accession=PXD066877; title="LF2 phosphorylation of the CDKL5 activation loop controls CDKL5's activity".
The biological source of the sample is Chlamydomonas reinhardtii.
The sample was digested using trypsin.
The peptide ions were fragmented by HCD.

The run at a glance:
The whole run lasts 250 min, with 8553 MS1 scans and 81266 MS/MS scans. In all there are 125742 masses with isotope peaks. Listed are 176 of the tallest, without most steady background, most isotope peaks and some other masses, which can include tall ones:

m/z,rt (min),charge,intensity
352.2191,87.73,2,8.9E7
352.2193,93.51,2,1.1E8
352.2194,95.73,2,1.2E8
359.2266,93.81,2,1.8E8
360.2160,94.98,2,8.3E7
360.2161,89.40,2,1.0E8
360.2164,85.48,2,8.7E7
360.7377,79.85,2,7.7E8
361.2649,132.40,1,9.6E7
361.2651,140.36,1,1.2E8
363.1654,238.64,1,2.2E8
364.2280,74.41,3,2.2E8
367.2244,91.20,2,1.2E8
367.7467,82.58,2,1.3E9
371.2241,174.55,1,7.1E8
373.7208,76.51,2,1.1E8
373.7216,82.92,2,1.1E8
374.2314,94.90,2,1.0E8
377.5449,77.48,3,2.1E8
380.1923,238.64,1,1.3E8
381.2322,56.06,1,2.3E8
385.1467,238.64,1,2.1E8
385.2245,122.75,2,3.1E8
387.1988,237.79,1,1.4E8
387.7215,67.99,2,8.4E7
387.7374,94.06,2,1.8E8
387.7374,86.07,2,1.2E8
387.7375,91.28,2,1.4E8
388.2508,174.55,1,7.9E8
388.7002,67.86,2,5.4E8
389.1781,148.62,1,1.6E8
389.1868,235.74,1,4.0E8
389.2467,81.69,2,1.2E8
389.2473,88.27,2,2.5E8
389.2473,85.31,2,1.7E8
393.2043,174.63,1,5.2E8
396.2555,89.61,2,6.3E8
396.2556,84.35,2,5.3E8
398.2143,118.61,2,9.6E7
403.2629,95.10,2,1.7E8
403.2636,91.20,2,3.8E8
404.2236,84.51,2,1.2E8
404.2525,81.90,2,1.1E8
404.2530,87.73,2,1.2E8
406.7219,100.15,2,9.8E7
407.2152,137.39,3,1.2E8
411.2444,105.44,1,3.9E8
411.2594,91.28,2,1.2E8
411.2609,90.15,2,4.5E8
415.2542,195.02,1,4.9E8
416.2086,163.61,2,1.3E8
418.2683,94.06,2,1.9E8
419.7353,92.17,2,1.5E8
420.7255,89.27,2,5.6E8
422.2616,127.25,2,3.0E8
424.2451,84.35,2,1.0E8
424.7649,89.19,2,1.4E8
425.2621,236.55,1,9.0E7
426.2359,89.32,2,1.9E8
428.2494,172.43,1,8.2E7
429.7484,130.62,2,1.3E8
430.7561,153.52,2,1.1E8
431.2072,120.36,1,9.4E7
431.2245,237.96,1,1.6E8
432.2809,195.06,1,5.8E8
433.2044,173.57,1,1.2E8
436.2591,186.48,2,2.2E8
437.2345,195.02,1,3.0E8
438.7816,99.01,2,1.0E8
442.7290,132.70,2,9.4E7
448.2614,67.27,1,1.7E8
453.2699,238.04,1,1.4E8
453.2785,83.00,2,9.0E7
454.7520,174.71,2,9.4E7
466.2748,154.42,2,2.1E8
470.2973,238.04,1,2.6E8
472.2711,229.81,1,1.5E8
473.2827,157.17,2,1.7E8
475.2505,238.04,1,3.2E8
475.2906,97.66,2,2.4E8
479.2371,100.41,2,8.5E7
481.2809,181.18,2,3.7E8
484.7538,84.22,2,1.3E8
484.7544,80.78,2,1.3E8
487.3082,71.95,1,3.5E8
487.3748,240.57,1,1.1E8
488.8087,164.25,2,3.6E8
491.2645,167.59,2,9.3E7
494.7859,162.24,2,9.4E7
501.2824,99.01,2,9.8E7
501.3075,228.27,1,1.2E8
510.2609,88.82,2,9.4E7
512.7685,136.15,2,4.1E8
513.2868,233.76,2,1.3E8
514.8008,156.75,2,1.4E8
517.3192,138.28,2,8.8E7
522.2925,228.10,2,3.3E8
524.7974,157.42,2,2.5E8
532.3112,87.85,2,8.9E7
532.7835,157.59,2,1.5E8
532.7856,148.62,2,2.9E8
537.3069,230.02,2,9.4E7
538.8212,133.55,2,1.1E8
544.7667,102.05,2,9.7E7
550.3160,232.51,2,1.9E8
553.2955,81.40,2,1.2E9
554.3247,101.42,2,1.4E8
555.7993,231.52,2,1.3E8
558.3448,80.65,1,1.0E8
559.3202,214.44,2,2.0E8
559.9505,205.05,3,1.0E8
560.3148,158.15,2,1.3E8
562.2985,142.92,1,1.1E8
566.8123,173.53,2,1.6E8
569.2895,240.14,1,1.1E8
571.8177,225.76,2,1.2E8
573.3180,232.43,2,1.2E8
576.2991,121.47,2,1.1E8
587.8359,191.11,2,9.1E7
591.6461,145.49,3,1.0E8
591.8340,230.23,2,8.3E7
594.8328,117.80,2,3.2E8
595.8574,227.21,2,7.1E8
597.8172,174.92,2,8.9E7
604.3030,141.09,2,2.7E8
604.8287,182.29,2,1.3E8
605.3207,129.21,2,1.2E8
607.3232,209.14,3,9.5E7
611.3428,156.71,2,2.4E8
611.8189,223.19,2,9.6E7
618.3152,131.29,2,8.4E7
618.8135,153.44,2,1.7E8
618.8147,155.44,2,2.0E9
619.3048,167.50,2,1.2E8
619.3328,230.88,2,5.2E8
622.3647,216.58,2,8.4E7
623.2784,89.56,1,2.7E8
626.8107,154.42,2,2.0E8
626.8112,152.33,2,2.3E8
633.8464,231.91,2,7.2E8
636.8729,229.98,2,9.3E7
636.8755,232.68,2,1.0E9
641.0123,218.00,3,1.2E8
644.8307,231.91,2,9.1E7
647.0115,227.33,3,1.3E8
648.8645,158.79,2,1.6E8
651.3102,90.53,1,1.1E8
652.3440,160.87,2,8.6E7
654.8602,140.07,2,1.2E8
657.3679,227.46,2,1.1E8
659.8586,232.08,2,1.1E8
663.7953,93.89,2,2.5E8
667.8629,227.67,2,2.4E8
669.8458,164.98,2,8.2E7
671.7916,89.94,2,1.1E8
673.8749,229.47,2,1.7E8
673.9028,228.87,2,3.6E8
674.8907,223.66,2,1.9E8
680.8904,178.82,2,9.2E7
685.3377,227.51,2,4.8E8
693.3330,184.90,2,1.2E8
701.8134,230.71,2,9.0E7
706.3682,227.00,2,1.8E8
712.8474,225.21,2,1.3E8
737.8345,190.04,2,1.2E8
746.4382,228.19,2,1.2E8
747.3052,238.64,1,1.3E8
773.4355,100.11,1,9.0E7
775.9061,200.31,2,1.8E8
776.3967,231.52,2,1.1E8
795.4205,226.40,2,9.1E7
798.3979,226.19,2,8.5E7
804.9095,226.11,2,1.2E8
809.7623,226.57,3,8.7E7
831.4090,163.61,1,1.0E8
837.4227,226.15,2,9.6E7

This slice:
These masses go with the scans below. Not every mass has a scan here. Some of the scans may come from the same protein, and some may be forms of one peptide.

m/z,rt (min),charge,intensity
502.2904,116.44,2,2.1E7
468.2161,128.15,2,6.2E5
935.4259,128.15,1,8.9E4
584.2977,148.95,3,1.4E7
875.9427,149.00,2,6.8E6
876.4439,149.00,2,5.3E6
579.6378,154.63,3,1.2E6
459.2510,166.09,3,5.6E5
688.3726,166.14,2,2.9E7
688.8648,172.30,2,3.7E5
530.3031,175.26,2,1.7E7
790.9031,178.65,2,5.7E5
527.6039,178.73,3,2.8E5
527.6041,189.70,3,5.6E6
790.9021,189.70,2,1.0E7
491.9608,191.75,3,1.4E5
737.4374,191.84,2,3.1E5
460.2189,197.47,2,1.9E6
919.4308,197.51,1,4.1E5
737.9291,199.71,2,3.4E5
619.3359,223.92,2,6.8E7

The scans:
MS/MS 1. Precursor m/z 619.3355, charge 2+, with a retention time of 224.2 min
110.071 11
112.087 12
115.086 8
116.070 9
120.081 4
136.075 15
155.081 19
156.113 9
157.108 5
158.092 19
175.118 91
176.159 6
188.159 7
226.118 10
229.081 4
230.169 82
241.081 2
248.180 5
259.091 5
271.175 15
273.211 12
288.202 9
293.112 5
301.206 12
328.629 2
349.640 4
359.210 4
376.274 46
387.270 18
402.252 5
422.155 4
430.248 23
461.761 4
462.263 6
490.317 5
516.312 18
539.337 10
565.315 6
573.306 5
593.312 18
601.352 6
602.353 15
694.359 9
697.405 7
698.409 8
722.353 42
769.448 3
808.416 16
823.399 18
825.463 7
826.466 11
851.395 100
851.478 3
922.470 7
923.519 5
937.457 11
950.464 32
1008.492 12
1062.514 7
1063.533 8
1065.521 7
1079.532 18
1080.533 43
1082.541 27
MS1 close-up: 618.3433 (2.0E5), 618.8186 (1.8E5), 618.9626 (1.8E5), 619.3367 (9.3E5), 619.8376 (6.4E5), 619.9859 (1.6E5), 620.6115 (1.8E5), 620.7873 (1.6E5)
Assigned peaks: {"175.118": "y1", "288.202": "y2", "387.270": "y3", "516.312": "y4", "808.416": "y6", "937.457": "y7", "301.206": "b1", "430.248": "b2", "593.312": "b3", "722.353": "b4", "851.395": "b5", "950.464": "b6", "157.108": "y1-H2O", "158.092": "y1-NH3", "271.175": "y2-NH3", "273.211": "a1", "402.252": "a2", "565.315": "a3", "694.359": "a4", "823.399": "a5", "922.470": "a6", "241.081": "EE-H2O internal", "259.091": "EE internal", "293.112": "EY internal", "422.155": "EYE internal", "112.087": "R-NH3 immonium", "136.075": "Y immonium", "230.169": "intact tag"}
First choice: [TMT6plex]-AEYEEVLR, very strong
Protein: Dynein regulatory complex protein 10 (DRC10, A8J0N6)

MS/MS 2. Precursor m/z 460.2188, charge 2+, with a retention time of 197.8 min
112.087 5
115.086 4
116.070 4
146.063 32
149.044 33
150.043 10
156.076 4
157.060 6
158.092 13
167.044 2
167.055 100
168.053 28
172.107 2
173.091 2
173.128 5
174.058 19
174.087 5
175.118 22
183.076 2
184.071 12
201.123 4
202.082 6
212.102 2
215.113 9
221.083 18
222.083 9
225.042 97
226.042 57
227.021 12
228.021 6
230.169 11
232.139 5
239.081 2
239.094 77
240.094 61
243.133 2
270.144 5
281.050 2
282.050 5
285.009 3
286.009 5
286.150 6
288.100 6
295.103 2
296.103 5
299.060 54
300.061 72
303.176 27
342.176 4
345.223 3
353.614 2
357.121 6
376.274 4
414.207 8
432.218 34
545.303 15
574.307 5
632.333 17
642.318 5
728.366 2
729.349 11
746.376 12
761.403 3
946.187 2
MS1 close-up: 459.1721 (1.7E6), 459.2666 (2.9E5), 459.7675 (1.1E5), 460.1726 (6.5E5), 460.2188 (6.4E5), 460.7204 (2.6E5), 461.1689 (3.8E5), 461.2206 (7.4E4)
Assigned peaks: {"175.118": "y1", "232.139": "y2", "303.176": "y3", "432.218": "y4", "545.303": "y5", "632.333": "y6", "746.376": "y7", "174.058": "b1", "288.100": "b2", "158.092": "y1-NH3", "215.113": "y2-NH3", "286.150": "y3-NH3", "414.207": "y4-H2O", "728.366": "y7-H2O", "729.349": "y7-NH3", "357.121": "b3-H2O", "146.063": "a1", "112.087": "R-NH3 immonium"}
First choice: [Acetyl]-MNSLEAGR, very strong
Protein: Dynein regulatory complex protein 10 (DRC10, A8J0N6)

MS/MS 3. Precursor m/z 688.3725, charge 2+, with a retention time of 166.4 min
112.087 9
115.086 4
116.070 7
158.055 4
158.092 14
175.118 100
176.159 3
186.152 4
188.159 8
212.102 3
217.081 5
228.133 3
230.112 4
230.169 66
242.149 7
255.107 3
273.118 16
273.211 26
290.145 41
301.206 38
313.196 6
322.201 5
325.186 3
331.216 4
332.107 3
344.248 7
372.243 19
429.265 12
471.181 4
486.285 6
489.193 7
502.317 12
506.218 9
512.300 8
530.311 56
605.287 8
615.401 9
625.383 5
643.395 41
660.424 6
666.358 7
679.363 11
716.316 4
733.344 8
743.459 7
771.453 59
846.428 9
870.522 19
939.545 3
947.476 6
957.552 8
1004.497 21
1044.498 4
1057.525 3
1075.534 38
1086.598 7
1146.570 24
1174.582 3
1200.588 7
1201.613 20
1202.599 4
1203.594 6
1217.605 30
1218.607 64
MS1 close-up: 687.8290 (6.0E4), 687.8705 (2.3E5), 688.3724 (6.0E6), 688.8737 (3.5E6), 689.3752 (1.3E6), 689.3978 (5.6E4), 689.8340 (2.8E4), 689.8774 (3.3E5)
Assigned peaks: {"175.118": "y1", "290.145": "y2", "506.218": "y4", "605.287": "y5", "733.344": "y6", "846.428": "y7", "947.476": "y8", "1004.497": "y9", "1075.534": "y10", "301.206": "b1", "372.243": "b2", "429.265": "b3", "530.311": "b4", "643.395": "b5", "771.453": "b6", "870.522": "b7", "957.552": "b8", "1086.598": "b9", "1201.613": "b10", "158.092": "y1-NH3", "273.118": "y2-NH3", "489.193": "y4-NH3", "716.316": "y6-NH3", "1057.525": "y10-H2O", "512.300": "b4-H2O", "625.383": "b5-H2O", "939.545": "b8-H2O", "273.211": "a1", "344.248": "a2", "502.317": "a4", "615.401": "a5", "743.459": "a6", "679.363": "precursor-H2O++", "212.102": "AGT-H2O internal", "217.081": "SE internal", "228.133": "QV internal", "230.112": "AGT internal", "242.149": "IQ internal", "332.107": "SED internal", "112.087": "R-NH3 immonium", "230.169": "intact tag"}
First choice: [TMT6plex]-AAGTIQVSEDR, very strong
Protein: Dynein regulatory complex protein 10 (DRC10, A8J0N6)

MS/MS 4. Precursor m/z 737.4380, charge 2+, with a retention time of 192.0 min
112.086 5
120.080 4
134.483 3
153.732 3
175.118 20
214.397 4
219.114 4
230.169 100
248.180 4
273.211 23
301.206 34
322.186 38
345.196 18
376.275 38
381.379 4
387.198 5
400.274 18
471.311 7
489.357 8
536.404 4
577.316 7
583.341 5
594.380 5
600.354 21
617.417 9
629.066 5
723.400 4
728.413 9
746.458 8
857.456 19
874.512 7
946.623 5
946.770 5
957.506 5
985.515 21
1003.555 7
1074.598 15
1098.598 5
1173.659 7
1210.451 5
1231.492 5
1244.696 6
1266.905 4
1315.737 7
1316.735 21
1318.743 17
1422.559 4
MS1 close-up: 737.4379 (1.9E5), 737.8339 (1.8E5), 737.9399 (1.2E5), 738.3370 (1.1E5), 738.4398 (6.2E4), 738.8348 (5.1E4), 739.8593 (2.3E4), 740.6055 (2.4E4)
Assigned peaks: {"376.275": "y1", "489.357": "y2", "617.417": "y3", "746.458": "y4", "874.512": "y5", "1003.555": "y6", "1074.598": "y7", "1173.659": "y8", "301.206": "b1", "400.274": "b2", "471.311": "b3", "600.354": "b4", "728.413": "b5", "857.456": "b6", "985.515": "b7", "1098.598": "b8", "273.211": "a1", "230.169": "intact tag"}
First choice: [TMT6plex]-AVAEQEQLK[TMT6plex], very strong
Protein: Dynein regulatory complex protein 10 (DRC10, A8J0N6)

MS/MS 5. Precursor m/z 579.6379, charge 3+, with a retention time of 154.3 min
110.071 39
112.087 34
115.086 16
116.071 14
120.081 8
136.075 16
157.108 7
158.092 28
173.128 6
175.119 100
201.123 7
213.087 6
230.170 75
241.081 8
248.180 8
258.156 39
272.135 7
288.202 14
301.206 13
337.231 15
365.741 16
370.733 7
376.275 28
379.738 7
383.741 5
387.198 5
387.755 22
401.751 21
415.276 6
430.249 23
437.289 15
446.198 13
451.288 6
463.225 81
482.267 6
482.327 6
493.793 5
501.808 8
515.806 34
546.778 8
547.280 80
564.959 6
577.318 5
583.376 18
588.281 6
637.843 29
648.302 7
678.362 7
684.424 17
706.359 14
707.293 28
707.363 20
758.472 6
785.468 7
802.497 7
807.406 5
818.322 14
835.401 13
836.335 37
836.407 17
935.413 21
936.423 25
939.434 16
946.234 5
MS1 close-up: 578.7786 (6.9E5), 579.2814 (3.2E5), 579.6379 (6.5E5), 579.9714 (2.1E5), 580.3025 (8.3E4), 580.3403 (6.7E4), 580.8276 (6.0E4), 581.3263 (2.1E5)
Assigned peaks: {"175.119": "y1", "463.225": "y4", "707.293": "y6", "836.335": "y7", "935.413": "y8", "802.497": "b5", "401.751": "b5++", "451.288": "b6++", "515.806": "b7++", "637.843": "b9++", "157.108": "y1-H2O", "158.092": "y1-NH3", "272.135": "y2-NH3", "446.198": "y4-NH3", "818.322": "y7-H2O", "482.327": "b2-NH3", "583.376": "b3-NH3", "684.424": "b4-NH3", "785.468": "b5-NH3", "112.087": "R-NH3 immonium", "230.170": "intact tag", "936.423": "y8 13C"}
First choice: [TMT6plex]-RLTTTVEEDSSNR, strong
Protein: Dynein regulatory complex protein 10 (DRC10, A8J0N6)

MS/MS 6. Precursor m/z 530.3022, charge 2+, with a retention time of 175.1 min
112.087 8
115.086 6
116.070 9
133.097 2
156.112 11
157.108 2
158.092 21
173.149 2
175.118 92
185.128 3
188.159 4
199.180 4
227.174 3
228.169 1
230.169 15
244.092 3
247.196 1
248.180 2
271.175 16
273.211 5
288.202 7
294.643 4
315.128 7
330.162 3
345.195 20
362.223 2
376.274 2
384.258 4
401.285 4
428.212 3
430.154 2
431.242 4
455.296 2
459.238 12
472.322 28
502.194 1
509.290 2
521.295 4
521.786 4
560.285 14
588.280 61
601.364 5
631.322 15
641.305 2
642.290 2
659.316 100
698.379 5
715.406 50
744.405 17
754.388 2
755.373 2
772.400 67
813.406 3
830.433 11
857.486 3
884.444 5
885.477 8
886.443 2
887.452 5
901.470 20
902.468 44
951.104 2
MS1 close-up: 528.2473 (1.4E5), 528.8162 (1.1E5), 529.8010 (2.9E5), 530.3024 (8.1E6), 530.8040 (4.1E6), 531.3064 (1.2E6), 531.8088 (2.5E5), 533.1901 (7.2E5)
Assigned peaks: {"175.118": "y1", "288.202": "y2", "401.285": "y3", "472.322": "y4", "601.364": "y5", "715.406": "y6", "345.195": "b1", "459.238": "b2", "588.280": "b3", "659.316": "b4", "772.400": "b5", "885.477": "b6", "157.108": "y1-H2O", "158.092": "y1-NH3", "271.175": "y2-NH3", "384.258": "y3-NH3", "455.296": "y4-NH3", "698.379": "y6-NH3", "641.305": "b4-H2O", "642.290": "b4-NH3", "754.388": "b5-H2O", "755.373": "b5-NH3", "431.242": "a2", "560.285": "a3", "631.322": "a4", "744.405": "a5", "857.486": "a6", "521.295": "precursor-H2O++", "521.786": "precursor-NH3++", "185.128": "AL internal", "199.180": "LL-CO internal", "227.174": "LL internal", "244.092": "NE internal", "315.128": "NEA internal", "428.212": "NEAL internal", "112.087": "R-NH3 immonium", "230.169": "intact tag"}
First choice: [TMT6plex]-DNEALLR, very strong
Protein: Dynein regulatory complex protein 10 (DRC10, A8J0N6)

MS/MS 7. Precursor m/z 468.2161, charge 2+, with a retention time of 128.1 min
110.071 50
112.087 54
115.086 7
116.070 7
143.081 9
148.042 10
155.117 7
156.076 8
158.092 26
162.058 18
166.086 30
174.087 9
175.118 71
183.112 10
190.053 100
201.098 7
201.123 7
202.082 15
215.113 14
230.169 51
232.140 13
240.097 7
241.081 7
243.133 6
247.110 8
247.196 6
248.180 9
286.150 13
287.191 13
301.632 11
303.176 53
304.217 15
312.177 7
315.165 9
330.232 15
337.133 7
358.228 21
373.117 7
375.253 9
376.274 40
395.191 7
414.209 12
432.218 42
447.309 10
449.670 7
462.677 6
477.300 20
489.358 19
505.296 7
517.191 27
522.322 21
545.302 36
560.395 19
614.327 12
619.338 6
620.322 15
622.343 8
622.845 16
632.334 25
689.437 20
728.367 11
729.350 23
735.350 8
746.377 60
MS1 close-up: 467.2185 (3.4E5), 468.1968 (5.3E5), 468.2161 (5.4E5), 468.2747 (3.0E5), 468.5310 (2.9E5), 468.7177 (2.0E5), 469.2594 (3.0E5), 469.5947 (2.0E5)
Against scan 2, the neutral mass is about 15.99 Da heavier. The peaks in common include that scan's y1, y2, y3, y4, y5, y6 and y7. Shifted by that mass: that scan's b1 to 190.053.
Assigned peaks: {"175.118": "y1", "232.140": "y2", "303.176": "y3", "432.218": "y4", "545.302": "y5", "632.334": "y6", "746.377": "y7", "190.053": "b1", "158.092": "y1-NH3", "215.113": "y2-NH3", "286.150": "y3-NH3", "414.209": "y4-H2O", "614.327": "y6-H2O", "728.367": "y7-H2O", "729.350": "y7-NH3", "240.097": "b2-CH4SO", "373.117": "b3-H2O", "162.058": "a1", "174.087": "NS-CO internal", "183.112": "SL-H2O internal", "201.123": "SL internal", "202.082": "NS internal", "243.133": "LE internal", "315.165": "NSL internal", "112.087": "R-NH3 immonium"}
First choice: [Acetyl]-M[Oxidation]NSLEAGR, very strong
Protein: Dynein regulatory complex protein 10 (DRC10, A8J0N6)

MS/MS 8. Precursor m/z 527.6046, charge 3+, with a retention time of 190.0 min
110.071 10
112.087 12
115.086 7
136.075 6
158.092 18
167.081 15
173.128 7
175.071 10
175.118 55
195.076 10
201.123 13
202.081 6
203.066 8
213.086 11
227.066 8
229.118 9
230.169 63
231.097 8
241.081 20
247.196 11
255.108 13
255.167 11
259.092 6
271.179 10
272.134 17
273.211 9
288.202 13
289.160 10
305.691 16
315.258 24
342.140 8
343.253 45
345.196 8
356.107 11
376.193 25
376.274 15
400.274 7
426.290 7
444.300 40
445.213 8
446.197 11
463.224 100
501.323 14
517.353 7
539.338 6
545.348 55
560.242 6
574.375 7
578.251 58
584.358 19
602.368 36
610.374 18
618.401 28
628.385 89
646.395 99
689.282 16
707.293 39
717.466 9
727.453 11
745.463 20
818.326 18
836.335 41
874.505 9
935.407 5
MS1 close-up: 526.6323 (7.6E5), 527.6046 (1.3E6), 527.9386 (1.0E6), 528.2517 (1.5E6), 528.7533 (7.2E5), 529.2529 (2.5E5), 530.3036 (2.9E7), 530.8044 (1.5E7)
Against scan 5, this peptide measures about 156.10 Da lighter. Shared peaks include scan 5's y1, y4, y6, y7 and y8. Shifted by that mass: scan 5's b5 to 646.395 (b4 here).
Assigned peaks: {"175.118": "y1", "289.160": "y2", "376.193": "y3", "463.224": "y4", "578.251": "y5", "707.293": "y6", "836.335": "y7", "935.407": "y8", "343.253": "b1", "444.300": "b2", "545.348": "b3", "646.395": "b4", "745.463": "b5", "874.505": "b6", "158.092": "y1-NH3", "272.134": "y2-NH3", "445.213": "y4-H2O", "446.197": "y4-NH3", "560.242": "y5-H2O", "689.282": "y6-H2O", "818.326": "y7-H2O", "426.290": "b2-H2O", "628.385": "b4-H2O", "727.453": "b5-H2O", "315.258": "a1", "517.353": "a3", "618.401": "a4", "717.466": "a5", "173.128": "TV-CO internal", "175.071": "SS internal", "201.123": "TV internal", "202.081": "SN internal", "203.066": "DS internal", "229.118": "VE internal", "231.097": "EE-CO internal", "241.081": "EE-H2O internal", "259.092": "EE internal", "112.087": "R-NH3 immonium", "230.169": "intact tag"}
First choice: [TMT6plex]-LTTTVEEDSSNR, very strong
Protein: Dynein regulatory complex protein 10 (DRC10, A8J0N6)

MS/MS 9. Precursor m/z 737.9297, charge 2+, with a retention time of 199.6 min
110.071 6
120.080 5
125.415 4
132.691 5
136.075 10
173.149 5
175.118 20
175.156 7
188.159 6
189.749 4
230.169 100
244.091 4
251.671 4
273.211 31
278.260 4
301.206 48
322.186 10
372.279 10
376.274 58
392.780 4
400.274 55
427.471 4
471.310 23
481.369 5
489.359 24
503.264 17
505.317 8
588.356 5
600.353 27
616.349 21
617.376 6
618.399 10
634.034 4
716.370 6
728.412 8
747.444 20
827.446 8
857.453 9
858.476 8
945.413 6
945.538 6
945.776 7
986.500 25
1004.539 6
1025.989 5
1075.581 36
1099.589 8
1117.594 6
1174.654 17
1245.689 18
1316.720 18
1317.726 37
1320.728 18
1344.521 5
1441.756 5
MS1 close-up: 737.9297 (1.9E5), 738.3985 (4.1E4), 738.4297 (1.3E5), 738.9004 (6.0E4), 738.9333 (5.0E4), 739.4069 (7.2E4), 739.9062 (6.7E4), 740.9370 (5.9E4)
Compared with scan 4, the neutral mass is about 0.98 Da heavier. The peaks in common include that scan's b1, b2, b3, b4, b5, b6, y1 and y2. Moved by the same mass: that scan's b7 to 986.500, b8 to 1099.589, y3 to 618.399, y4 to 747.444, y6 to 1004.539.
Assigned peaks: {"376.274": "y1", "489.359": "y2", "618.399": "y3", "747.444": "y4", "1004.539": "y6", "1075.581": "y7", "1174.654": "y8", "301.206": "b1", "400.274": "b2", "471.310": "b3", "600.353": "b4", "728.412": "b5", "857.453": "b6", "986.500": "b7", "1099.589": "b8", "858.476": "y5-NH3", "273.211": "a1", "372.279": "a2", "230.169": "intact tag"}
First choice: [TMT6plex]-AVAEQEQ[Deamidated]LK[TMT6plex], very strong
Protein: Dynein regulatory complex protein 10 (DRC10, A8J0N6)

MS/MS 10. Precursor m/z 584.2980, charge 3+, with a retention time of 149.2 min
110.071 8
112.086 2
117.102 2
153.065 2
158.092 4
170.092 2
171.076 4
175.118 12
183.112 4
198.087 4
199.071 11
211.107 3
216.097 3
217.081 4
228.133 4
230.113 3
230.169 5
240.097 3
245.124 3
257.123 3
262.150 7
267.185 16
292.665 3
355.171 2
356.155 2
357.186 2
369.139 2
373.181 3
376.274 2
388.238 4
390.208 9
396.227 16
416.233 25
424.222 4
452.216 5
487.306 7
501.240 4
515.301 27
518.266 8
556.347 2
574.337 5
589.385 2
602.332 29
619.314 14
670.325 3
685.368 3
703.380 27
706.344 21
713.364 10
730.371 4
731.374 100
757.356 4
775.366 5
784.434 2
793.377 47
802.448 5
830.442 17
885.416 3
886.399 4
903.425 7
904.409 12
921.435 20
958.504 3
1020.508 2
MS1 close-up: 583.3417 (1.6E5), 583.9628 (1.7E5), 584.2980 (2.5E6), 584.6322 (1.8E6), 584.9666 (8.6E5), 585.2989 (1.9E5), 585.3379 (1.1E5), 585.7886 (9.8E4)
Assigned peaks: {"175.118": "y1", "262.150": "y2", "390.208": "y3", "518.266": "y4", "619.314": "y5", "706.344": "y6", "793.377": "y7", "921.435": "y8", "1020.508": "y9", "416.233": "b2", "515.301": "b3", "602.332": "b4", "731.374": "b5", "830.442": "b6", "958.504": "b7", "158.092": "y1-NH3", "245.124": "y2-NH3", "373.181": "y3-NH3", "501.240": "y4-NH3", "775.366": "y7-H2O", "903.425": "y8-H2O", "904.409": "y8-NH3", "452.216": "y8-H2O++", "713.364": "b5-H2O", "388.238": "a2", "487.306": "a3", "574.337": "a4", "703.380": "a5", "802.448": "a6", "198.087": "QS-H2O internal", "199.071": "SE-H2O internal", "216.097": "QS internal", "217.081": "SE internal", "228.133": "VQ internal", "230.113": "TQ internal", "257.123": "QQ internal", "112.086": "R-NH3 immonium", "230.169": "intact tag"}
First choice: [TMT6plex]-GEVSEVQSSTQQSR, very strong
Protein: Dynein regulatory complex protein 10 (DRC10, A8J0N6)

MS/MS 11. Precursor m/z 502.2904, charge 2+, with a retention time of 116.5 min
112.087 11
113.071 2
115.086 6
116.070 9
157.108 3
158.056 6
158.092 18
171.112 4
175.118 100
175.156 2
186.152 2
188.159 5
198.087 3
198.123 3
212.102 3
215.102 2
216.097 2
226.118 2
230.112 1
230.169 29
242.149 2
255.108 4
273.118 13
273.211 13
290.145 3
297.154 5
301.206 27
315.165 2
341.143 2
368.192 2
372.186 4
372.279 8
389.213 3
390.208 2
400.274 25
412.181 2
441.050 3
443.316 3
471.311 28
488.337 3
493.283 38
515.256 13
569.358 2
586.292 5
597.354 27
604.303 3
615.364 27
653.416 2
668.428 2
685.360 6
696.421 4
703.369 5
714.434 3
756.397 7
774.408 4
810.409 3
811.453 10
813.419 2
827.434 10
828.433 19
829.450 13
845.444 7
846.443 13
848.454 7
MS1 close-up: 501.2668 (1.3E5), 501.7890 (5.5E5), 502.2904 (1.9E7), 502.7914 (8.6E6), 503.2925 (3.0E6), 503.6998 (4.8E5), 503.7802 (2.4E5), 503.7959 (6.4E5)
Assigned peaks: none made
First choice: unassigned

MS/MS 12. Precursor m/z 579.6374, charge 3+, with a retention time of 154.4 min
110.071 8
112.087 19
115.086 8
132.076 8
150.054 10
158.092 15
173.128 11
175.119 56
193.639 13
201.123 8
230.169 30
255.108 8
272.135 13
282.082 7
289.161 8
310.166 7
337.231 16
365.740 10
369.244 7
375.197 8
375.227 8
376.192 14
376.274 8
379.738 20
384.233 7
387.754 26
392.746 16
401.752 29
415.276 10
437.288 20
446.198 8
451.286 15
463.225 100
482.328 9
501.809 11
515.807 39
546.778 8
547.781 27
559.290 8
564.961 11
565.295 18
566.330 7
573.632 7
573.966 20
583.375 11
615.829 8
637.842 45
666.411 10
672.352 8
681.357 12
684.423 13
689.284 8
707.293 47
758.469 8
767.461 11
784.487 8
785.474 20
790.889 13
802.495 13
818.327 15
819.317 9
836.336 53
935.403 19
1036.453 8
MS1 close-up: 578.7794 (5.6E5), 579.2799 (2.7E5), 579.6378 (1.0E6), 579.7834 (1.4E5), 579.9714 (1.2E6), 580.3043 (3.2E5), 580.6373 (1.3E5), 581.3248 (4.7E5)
The same precursor as scan 5 and at about the same time. Recurring here: that scan's b6++, b7++, b9++, y1, y4, y6, y7 and y8.
Assigned peaks: {"175.119": "y1", "289.161": "y2", "376.192": "y3", "463.225": "y4", "707.293": "y6", "836.336": "y7", "935.403": "y8", "1036.453": "y9", "193.639": "b1++", "802.495": "b5", "401.752": "b5++", "451.286": "b6++", "515.807": "b7++", "637.842": "b9++", "681.357": "b10++", "158.092": "y1-NH3", "272.135": "y2-NH3", "446.198": "y4-NH3", "689.284": "y6-H2O", "818.327": "y7-H2O", "819.317": "y7-NH3", "482.328": "b2-NH3", "583.375": "b3-NH3", "684.423": "b4-NH3", "784.487": "b5-H2O", "785.474": "b5-NH3", "392.746": "b5-H2O++", "672.352": "b10-H2O++", "573.632": "precursor-H2O+++", "573.966": "precursor-NH3+++", "173.128": "TV-CO internal", "201.123": "TV internal", "112.087": "R-NH3 immonium", "230.169": "intact tag"}
First choice: [TMT6plex]-RLTTTVEEDSSNR, very strong
Protein: Dynein regulatory complex protein 10 (DRC10, A8J0N6)

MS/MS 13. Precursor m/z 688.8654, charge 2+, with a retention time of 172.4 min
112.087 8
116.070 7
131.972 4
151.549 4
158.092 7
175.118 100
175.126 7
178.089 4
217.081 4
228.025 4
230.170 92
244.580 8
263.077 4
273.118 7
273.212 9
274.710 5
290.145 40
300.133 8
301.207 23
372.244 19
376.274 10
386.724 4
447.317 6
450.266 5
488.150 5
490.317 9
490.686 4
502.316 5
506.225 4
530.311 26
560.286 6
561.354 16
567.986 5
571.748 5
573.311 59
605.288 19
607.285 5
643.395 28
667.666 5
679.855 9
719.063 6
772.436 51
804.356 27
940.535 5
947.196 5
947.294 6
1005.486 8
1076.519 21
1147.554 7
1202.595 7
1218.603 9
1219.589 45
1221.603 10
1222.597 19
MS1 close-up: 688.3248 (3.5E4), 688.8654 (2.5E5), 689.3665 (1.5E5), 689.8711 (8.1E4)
Relative to scan 3, the neutral mass is about 0.99 Da heavier. Recurring here: that scan's b1, b2, b4, b5, y1, y2 and y5. Shifted by that mass: scan 3's b6 to 772.436, y9 to 1005.486, y10 to 1076.519.
Assigned peaks: {"175.118": "y1", "290.145": "y2", "605.288": "y5", "1005.486": "y9", "1076.519": "y10", "301.207": "b1", "372.244": "b2", "530.311": "b4", "643.395": "b5", "772.436": "b6", "158.092": "y1-NH3", "273.118": "y2-NH3", "940.535": "b8-H2O", "273.212": "a1", "502.316": "a4", "679.855": "precursor-H2O++", "217.081": "SE internal", "112.087": "R-NH3 immonium", "230.170": "intact tag"}
First choice: [TMT6plex]-AAGTIQ[Deamidated]VSEDR, very strong
Protein: Dynein regulatory complex protein 10 (DRC10, A8J0N6)

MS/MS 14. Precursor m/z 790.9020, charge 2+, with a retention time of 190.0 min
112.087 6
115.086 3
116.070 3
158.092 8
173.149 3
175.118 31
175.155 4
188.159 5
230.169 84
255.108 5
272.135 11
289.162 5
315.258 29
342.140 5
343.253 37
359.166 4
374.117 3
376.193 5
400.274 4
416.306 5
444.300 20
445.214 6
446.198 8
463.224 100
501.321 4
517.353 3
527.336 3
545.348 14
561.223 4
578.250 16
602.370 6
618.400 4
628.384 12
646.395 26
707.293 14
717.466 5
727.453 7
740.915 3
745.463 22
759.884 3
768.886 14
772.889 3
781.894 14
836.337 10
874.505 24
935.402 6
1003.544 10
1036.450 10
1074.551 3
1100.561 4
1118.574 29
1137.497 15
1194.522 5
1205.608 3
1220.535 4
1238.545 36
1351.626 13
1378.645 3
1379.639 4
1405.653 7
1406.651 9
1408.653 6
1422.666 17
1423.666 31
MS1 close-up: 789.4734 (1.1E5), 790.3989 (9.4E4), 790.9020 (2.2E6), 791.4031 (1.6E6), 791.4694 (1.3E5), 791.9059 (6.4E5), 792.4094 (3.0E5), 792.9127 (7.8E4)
Same neutral mass as scan 8, in a different charge state and at about the same time. The peaks in common include scan 8's y1, y2, y3, y4, y5, y6, y7 and y8.
Assigned peaks: {"175.118": "y1", "289.162": "y2", "376.193": "y3", "463.224": "y4", "578.250": "y5", "707.293": "y6", "836.337": "y7", "935.402": "y8", "1036.450": "y9", "1137.497": "y10", "1238.545": "y11", "343.253": "b1", "444.300": "b2", "545.348": "b3", "646.395": "b4", "745.463": "b5", "874.505": "b6", "1003.544": "b7", "1118.574": "b8", "1205.608": "b9", "158.092": "y1-NH3", "272.135": "y2-NH3", "359.166": "y3-NH3", "445.214": "y4-H2O", "446.198": "y4-NH3", "561.223": "y5-NH3", "1220.535": "y11-H2O", "527.336": "b3-H2O", "628.384": "b4-H2O", "727.453": "b5-H2O", "1100.561": "b8-H2O", "315.258": "a1", "416.306": "a2", "517.353": "a3", "618.400": "a4", "717.466": "a5", "781.894": "precursor-H2O++", "374.117": "EED internal", "112.087": "R-NH3 immonium", "230.169": "intact tag"}
First choice: [TMT6plex]-LTTTVEEDSSNR, very strong
Protein: Dynein regulatory complex protein 10 (DRC10, A8J0N6)

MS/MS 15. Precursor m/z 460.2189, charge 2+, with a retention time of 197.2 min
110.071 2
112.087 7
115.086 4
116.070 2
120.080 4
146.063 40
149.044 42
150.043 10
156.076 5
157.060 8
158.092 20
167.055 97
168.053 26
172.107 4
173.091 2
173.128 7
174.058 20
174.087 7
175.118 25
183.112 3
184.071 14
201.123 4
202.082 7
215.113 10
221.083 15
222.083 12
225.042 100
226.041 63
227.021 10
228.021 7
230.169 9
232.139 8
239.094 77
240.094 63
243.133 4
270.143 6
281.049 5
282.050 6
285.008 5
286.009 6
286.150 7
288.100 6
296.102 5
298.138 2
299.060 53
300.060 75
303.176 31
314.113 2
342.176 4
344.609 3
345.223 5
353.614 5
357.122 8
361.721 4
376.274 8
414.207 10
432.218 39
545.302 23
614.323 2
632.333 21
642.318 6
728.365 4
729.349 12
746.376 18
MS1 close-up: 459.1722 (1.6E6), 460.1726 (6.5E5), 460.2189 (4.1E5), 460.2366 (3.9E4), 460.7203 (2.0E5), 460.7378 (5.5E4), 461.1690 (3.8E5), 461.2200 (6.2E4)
The same precursor as scan 2. Shared peaks include that scan's b2, y1, y2, y3, y4, y5, y6 and y7.
Assigned peaks: {"175.118": "y1", "232.139": "y2", "303.176": "y3", "432.218": "y4", "545.302": "y5", "632.333": "y6", "746.376": "y7", "174.058": "b1", "288.100": "b2", "158.092": "y1-NH3", "215.113": "y2-NH3", "286.150": "y3-NH3", "414.207": "y4-H2O", "614.323": "y6-H2O", "728.365": "y7-H2O", "729.349": "y7-NH3", "357.122": "b3-H2O", "146.063": "a1", "112.087": "R-NH3 immonium"}
First choice: [Acetyl]-MNSLEAGR, very strong
Protein: Dynein regulatory complex protein 10 (DRC10, A8J0N6)

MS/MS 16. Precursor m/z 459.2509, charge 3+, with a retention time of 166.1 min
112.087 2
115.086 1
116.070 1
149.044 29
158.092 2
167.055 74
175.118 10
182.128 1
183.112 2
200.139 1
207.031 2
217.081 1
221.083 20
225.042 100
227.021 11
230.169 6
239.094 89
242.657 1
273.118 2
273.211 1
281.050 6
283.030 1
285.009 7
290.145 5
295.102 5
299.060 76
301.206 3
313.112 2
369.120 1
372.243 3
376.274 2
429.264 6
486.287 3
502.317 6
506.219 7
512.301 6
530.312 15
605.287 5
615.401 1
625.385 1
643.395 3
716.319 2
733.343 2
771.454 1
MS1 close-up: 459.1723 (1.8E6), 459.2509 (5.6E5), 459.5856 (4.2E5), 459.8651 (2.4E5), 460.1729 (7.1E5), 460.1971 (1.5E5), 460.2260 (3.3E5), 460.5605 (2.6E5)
Same neutral mass as scan 3, in a different charge state and at about the same time. Recurring here: scan 3's b4, b5, b6, y1, y2, y4, y5 and y6.
Assigned peaks: {"175.118": "y1", "290.145": "y2", "506.219": "y4", "605.287": "y5", "733.343": "y6", "301.206": "b1", "372.243": "b2", "429.264": "b3", "530.312": "b4", "643.395": "b5", "771.454": "b6", "158.092": "y1-NH3", "273.118": "y2-NH3", "716.319": "y6-NH3", "512.301": "b4-H2O", "625.385": "b5-H2O", "273.211": "a1", "502.317": "a4", "615.401": "a5", "112.087": "R-NH3 immonium", "230.169": "intact tag"}
First choice: [TMT6plex]-AAGTIQVSEDR, strong
Protein: Dynein regulatory complex protein 10 (DRC10, A8J0N6)

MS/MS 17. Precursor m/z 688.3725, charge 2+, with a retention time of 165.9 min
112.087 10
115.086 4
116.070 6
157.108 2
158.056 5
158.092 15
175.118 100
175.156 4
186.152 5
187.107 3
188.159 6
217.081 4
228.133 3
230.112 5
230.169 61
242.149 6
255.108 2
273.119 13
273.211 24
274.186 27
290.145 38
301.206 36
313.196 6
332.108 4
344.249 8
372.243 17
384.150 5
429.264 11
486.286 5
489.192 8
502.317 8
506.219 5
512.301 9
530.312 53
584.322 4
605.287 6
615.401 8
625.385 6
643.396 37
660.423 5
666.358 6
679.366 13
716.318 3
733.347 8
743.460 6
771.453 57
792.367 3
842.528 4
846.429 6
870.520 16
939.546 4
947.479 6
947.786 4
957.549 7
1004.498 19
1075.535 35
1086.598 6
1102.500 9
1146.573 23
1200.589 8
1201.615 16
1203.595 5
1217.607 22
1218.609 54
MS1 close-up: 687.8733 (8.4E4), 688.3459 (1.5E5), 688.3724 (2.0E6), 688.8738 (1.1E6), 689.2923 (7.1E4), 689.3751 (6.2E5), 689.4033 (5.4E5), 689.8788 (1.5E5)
The same precursor as scan 3. Recurring here: scan 3's y2, y4, y5, y6, y7, y8, y9 and y10.
Assigned peaks: {"175.118": "y1", "290.145": "y2", "506.219": "y4", "605.287": "y5", "733.347": "y6", "846.429": "y7", "947.479": "y8", "1004.498": "y9", "1075.535": "y10", "301.206": "b1", "372.243": "b2", "429.264": "b3", "530.312": "b4", "643.396": "b5", "771.453": "b6", "870.520": "b7", "957.549": "b8", "1086.598": "b9", "1201.615": "b10", "157.108": "y1-H2O", "158.092": "y1-NH3", "273.119": "y2-NH3", "489.192": "y4-NH3", "716.318": "y6-NH3", "512.301": "b4-H2O", "625.385": "b5-H2O", "939.546": "b8-H2O", "273.211": "a1", "344.249": "a2", "502.317": "a4", "615.401": "a5", "743.460": "a6", "842.528": "a7", "679.366": "precursor-H2O++", "187.107": "VS internal", "217.081": "SE internal", "228.133": "QV internal", "230.112": "AGT internal", "242.149": "IQ internal", "332.108": "SED internal", "112.087": "R-NH3 immonium", "230.169": "intact tag"}
First choice: [TMT6plex]-AAGTIQVSEDR, very strong
Protein: Dynein regulatory complex protein 10 (DRC10, A8J0N6)

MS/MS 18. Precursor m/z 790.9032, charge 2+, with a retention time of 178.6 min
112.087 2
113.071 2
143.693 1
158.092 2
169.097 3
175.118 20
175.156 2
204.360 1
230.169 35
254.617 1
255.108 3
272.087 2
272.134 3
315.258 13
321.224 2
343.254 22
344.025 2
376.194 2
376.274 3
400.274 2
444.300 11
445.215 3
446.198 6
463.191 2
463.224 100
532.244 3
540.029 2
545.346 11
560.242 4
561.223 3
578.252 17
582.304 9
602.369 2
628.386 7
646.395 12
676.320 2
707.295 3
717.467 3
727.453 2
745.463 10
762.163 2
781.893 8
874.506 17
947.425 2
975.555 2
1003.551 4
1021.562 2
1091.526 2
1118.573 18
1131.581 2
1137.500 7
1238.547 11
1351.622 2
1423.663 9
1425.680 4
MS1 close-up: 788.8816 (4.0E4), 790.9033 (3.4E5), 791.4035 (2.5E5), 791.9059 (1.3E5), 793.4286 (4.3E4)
The same neutral mass as scan 8, at another charge, but 11 min earlier. The peaks in common include that scan's b4, b5, b6, y1, y3, y4, y5 and y6.
Assigned peaks: {"175.118": "y1", "376.194": "y3", "463.224": "y4", "578.252": "y5", "707.295": "y6", "1137.500": "y10", "1238.547": "y11", "343.254": "b1", "444.300": "b2", "545.346": "b3", "646.395": "b4", "745.463": "b5", "874.506": "b6", "1003.551": "b7", "1118.573": "b8", "158.092": "y1-NH3", "272.134": "y2-NH3", "445.215": "y4-H2O", "446.198": "y4-NH3", "560.242": "y5-H2O", "561.223": "y5-NH3", "628.386": "b4-H2O", "727.453": "b5-H2O", "315.258": "a1", "717.467": "a5", "975.555": "a7", "781.893": "precursor-H2O++", "112.087": "R-NH3 immonium", "230.169": "intact tag"}
First choice: [TMT6plex]-LTTTVEEDSSNR, very strong
Protein: Dynein regulatory complex protein 10 (DRC10, A8J0N6)

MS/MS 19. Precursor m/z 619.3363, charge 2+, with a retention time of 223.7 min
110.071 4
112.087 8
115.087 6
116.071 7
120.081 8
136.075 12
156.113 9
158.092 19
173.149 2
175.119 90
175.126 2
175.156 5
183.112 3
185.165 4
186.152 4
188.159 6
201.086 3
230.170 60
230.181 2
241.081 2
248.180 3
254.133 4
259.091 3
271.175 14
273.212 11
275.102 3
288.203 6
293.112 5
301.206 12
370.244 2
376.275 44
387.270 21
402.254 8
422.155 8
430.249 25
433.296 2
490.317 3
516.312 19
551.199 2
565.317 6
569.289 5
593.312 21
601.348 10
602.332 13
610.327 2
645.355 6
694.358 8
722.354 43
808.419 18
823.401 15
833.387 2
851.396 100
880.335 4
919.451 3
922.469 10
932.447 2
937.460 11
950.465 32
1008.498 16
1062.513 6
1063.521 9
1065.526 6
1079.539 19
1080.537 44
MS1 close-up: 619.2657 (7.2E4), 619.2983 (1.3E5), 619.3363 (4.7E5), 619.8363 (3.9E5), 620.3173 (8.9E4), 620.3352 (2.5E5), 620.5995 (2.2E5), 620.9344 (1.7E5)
Same precursor as scan 1. The peaks in common include scan 1's b5, b6, y1, y2, y3, y4, y6 and y7.
Assigned peaks: {"175.119": "y1", "288.203": "y2", "387.270": "y3", "516.312": "y4", "645.355": "y5", "808.419": "y6", "937.460": "y7", "301.206": "b1", "430.249": "b2", "593.312": "b3", "722.354": "b4", "851.396": "b5", "950.465": "b6", "158.092": "y1-NH3", "271.175": "y2-NH3", "370.244": "y3-NH3", "919.451": "y7-H2O", "833.387": "b5-H2O", "932.447": "b6-H2O", "273.212": "a1", "402.254": "a2", "565.317": "a3", "694.358": "a4", "823.401": "a5", "922.469": "a6", "610.327": "precursor-H2O++", "241.081": "EE-H2O internal", "259.091": "EE internal", "275.102": "EY-H2O internal", "293.112": "EY internal", "422.155": "EYE internal", "551.199": "EYEE internal", "112.087": "R-NH3 immonium", "136.075": "Y immonium", "230.170": "intact tag"}
First choice: [TMT6plex]-AEYEEVLR, very strong
Protein: Dynein regulatory complex protein 10 (DRC10, A8J0N6)

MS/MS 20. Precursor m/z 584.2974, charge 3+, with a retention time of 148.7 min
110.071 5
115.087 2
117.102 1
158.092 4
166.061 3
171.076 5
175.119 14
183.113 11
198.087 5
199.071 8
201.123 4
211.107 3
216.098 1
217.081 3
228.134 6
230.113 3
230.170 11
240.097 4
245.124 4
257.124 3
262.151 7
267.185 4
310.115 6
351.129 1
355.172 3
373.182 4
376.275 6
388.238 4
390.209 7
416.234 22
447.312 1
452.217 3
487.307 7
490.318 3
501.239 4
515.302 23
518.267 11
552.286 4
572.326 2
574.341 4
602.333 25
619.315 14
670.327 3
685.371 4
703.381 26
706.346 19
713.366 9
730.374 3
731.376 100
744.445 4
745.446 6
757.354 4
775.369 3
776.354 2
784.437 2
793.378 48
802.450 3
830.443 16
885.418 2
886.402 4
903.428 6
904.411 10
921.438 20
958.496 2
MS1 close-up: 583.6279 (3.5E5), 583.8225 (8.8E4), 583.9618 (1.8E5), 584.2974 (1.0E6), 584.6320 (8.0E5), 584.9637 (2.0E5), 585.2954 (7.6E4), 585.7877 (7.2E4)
The same precursor as scan 10. The peaks in common include that scan's y1, y2, y3, y4, y5, y6, y7 and y8.
Assigned peaks: {"175.119": "y1", "262.151": "y2", "390.209": "y3", "518.267": "y4", "619.315": "y5", "706.346": "y6", "793.378": "y7", "921.438": "y8", "416.234": "b2", "515.302": "b3", "602.333": "b4", "731.376": "b5", "830.443": "b6", "958.496": "b7", "158.092": "y1-NH3", "245.124": "y2-NH3", "373.182": "y3-NH3", "501.239": "y4-NH3", "775.369": "y7-H2O", "776.354": "y7-NH3", "903.428": "y8-H2O", "904.411": "y8-NH3", "452.217": "y8-H2O++", "713.366": "b5-H2O", "388.238": "a2", "487.307": "a3", "574.341": "a4", "703.381": "a5", "802.450": "a6", "198.087": "QS-H2O internal", "199.071": "SE-H2O internal", "216.098": "QS internal", "217.081": "SE internal", "228.134": "VQ internal", "230.113": "TQ internal", "257.124": "QQ internal", "230.170": "intact tag"}
First choice: [TMT6plex]-GEVSEVQSSTQQSR, very strong
Protein: Dynein regulatory complex protein 10 (DRC10, A8J0N6)

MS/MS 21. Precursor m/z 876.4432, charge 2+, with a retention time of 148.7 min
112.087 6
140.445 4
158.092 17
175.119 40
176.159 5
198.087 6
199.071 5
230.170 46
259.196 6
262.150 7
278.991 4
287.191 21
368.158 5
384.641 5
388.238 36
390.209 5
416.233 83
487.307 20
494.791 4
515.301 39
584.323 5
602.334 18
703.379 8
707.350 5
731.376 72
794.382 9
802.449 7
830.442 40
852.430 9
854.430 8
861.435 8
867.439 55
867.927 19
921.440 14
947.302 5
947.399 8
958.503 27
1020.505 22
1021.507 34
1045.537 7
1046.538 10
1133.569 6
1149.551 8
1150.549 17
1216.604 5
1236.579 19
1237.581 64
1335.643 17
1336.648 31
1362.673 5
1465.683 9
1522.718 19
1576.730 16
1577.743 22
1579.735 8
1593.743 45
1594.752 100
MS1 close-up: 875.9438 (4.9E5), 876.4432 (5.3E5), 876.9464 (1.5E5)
Assigned peaks: {"175.119": "y1", "262.150": "y2", "390.209": "y3", "921.440": "y8", "1020.505": "y9", "1149.551": "y10", "1236.579": "y11", "1335.643": "y12", "287.191": "b1", "416.233": "b2", "515.301": "b3", "602.334": "b4", "731.376": "b5", "830.442": "b6", "958.503": "b7", "1045.537": "b8", "158.092": "y1-NH3", "584.323": "b4-H2O", "259.196": "a1", "388.238": "a2", "487.307": "a3", "703.379": "a5", "802.449": "a6", "112.087": "R-NH3 immonium", "230.170": "intact tag", "1021.507": "y9 13C", "1046.538": "b8 13C", "1150.549": "y10 13C", "1237.581": "y11 13C", "1336.648": "y12 13C"}
First choice: [TMT6plex]-GEVSEVQSSTQQSR via the M+1 peak, very strong
Protein: Dynein regulatory complex protein 10 (DRC10, A8J0N6)

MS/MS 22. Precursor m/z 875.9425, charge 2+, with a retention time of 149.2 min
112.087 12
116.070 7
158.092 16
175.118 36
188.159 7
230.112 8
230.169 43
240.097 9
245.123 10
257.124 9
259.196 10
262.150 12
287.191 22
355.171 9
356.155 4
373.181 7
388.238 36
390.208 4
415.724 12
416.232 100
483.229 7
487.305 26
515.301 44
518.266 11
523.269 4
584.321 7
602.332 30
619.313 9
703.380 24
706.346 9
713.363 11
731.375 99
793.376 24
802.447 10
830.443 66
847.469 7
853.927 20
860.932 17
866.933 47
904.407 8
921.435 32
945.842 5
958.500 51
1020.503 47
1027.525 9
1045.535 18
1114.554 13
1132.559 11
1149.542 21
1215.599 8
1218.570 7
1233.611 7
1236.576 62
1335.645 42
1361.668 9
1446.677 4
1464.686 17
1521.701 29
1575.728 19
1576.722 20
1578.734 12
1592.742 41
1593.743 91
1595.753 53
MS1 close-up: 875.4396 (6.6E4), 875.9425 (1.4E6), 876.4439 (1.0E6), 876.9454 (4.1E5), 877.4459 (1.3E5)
The same neutral mass as scan 20, at another charge. Recurring here: scan 20's y1, y2, y3, y4, y5, y6, y7 and y8.
Assigned peaks: {"175.118": "y1", "262.150": "y2", "390.208": "y3", "518.266": "y4", "619.313": "y5", "706.346": "y6", "793.376": "y7", "921.435": "y8", "1020.503": "y9", "1149.542": "y10", "1236.576": "y11", "1335.645": "y12", "1464.686": "y13", "287.191": "b1", "416.232": "b2", "515.301": "b3", "602.332": "b4", "731.375": "b5", "830.443": "b6", "958.500": "b7", "1045.535": "b8", "1132.559": "b9", "1233.611": "b10", "1361.668": "b11", "158.092": "y1-NH3", "245.123": "y2-NH3", "373.181": "y3-NH3", "904.407": "y8-NH3", "1218.570": "y11-H2O", "1446.677": "y13-H2O", "584.321": "b4-H2O", "713.363": "b5-H2O", "1027.525": "b8-H2O", "1114.554": "b9-H2O", "1215.599": "b10-H2O", "259.196": "a1", "388.238": "a2", "487.305": "a3", "703.380": "a5", "802.447": "a6", "866.933": "precursor-H2O++", "230.112": "TQ internal", "257.124": "QQ internal", "112.087": "R-NH3 immonium", "230.169": "intact tag"}
First choice: [TMT6plex]-GEVSEVQSSTQQSR, very strong
Protein: Dynein regulatory complex protein 10 (DRC10, A8J0N6)

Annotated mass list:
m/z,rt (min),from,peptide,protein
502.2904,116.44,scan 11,unknown,-
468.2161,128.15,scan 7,[Acetyl]-M[Oxidation]NSLEAGR,DRC10
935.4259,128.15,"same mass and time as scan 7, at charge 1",[Acetyl]-M[Oxidation]NSLEAGR,DRC10
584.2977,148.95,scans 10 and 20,[TMT6plex]-GEVSEVQSSTQQSR,DRC10
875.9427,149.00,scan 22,[TMT6plex]-GEVSEVQSSTQQSR,DRC10
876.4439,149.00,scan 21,[TMT6plex]-GEVSEVQSSTQQSR via the M+1 peak,DRC10
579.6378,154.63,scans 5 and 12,[TMT6plex]-RLTTTVEEDSSNR,DRC10
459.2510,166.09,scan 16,[TMT6plex]-AAGTIQVSEDR,DRC10
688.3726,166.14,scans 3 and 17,[TMT6plex]-AAGTIQVSEDR,DRC10
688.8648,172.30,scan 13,[TMT6plex]-AAGTIQ[Deamidated]VSEDR,DRC10
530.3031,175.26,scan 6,[TMT6plex]-DNEALLR,DRC10
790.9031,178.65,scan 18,[TMT6plex]-LTTTVEEDSSNR,DRC10
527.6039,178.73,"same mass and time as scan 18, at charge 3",[TMT6plex]-LTTTVEEDSSNR,DRC10
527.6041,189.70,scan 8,[TMT6plex]-LTTTVEEDSSNR,DRC10
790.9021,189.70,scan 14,[TMT6plex]-LTTTVEEDSSNR,DRC10
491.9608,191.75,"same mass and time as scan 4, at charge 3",[TMT6plex]-AVAEQEQLK[TMT6plex],DRC10
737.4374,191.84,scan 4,[TMT6plex]-AVAEQEQLK[TMT6plex],DRC10
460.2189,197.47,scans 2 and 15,[Acetyl]-MNSLEAGR,DRC10
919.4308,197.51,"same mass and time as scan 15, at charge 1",[Acetyl]-MNSLEAGR,DRC10
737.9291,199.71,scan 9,[TMT6plex]-AVAEQEQ[Deamidated]LK[TMT6plex],DRC10
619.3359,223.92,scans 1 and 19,[TMT6plex]-AEYEEVLR,DRC10

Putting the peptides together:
- Scans 1, 2, 3, 4, 5, 6, 7, 8, 9, 10, 12, 13, 14, 15, 16, 17, 18, 19, 20, 21 and 22: 8 peptides of Dynein regulatory complex protein 10 (DRC10, A8J0N6). These scans cover residues 1-8, 116-128, 141-149, 162-172, 175-188, 233-239 and 272-279 of its 356 residues.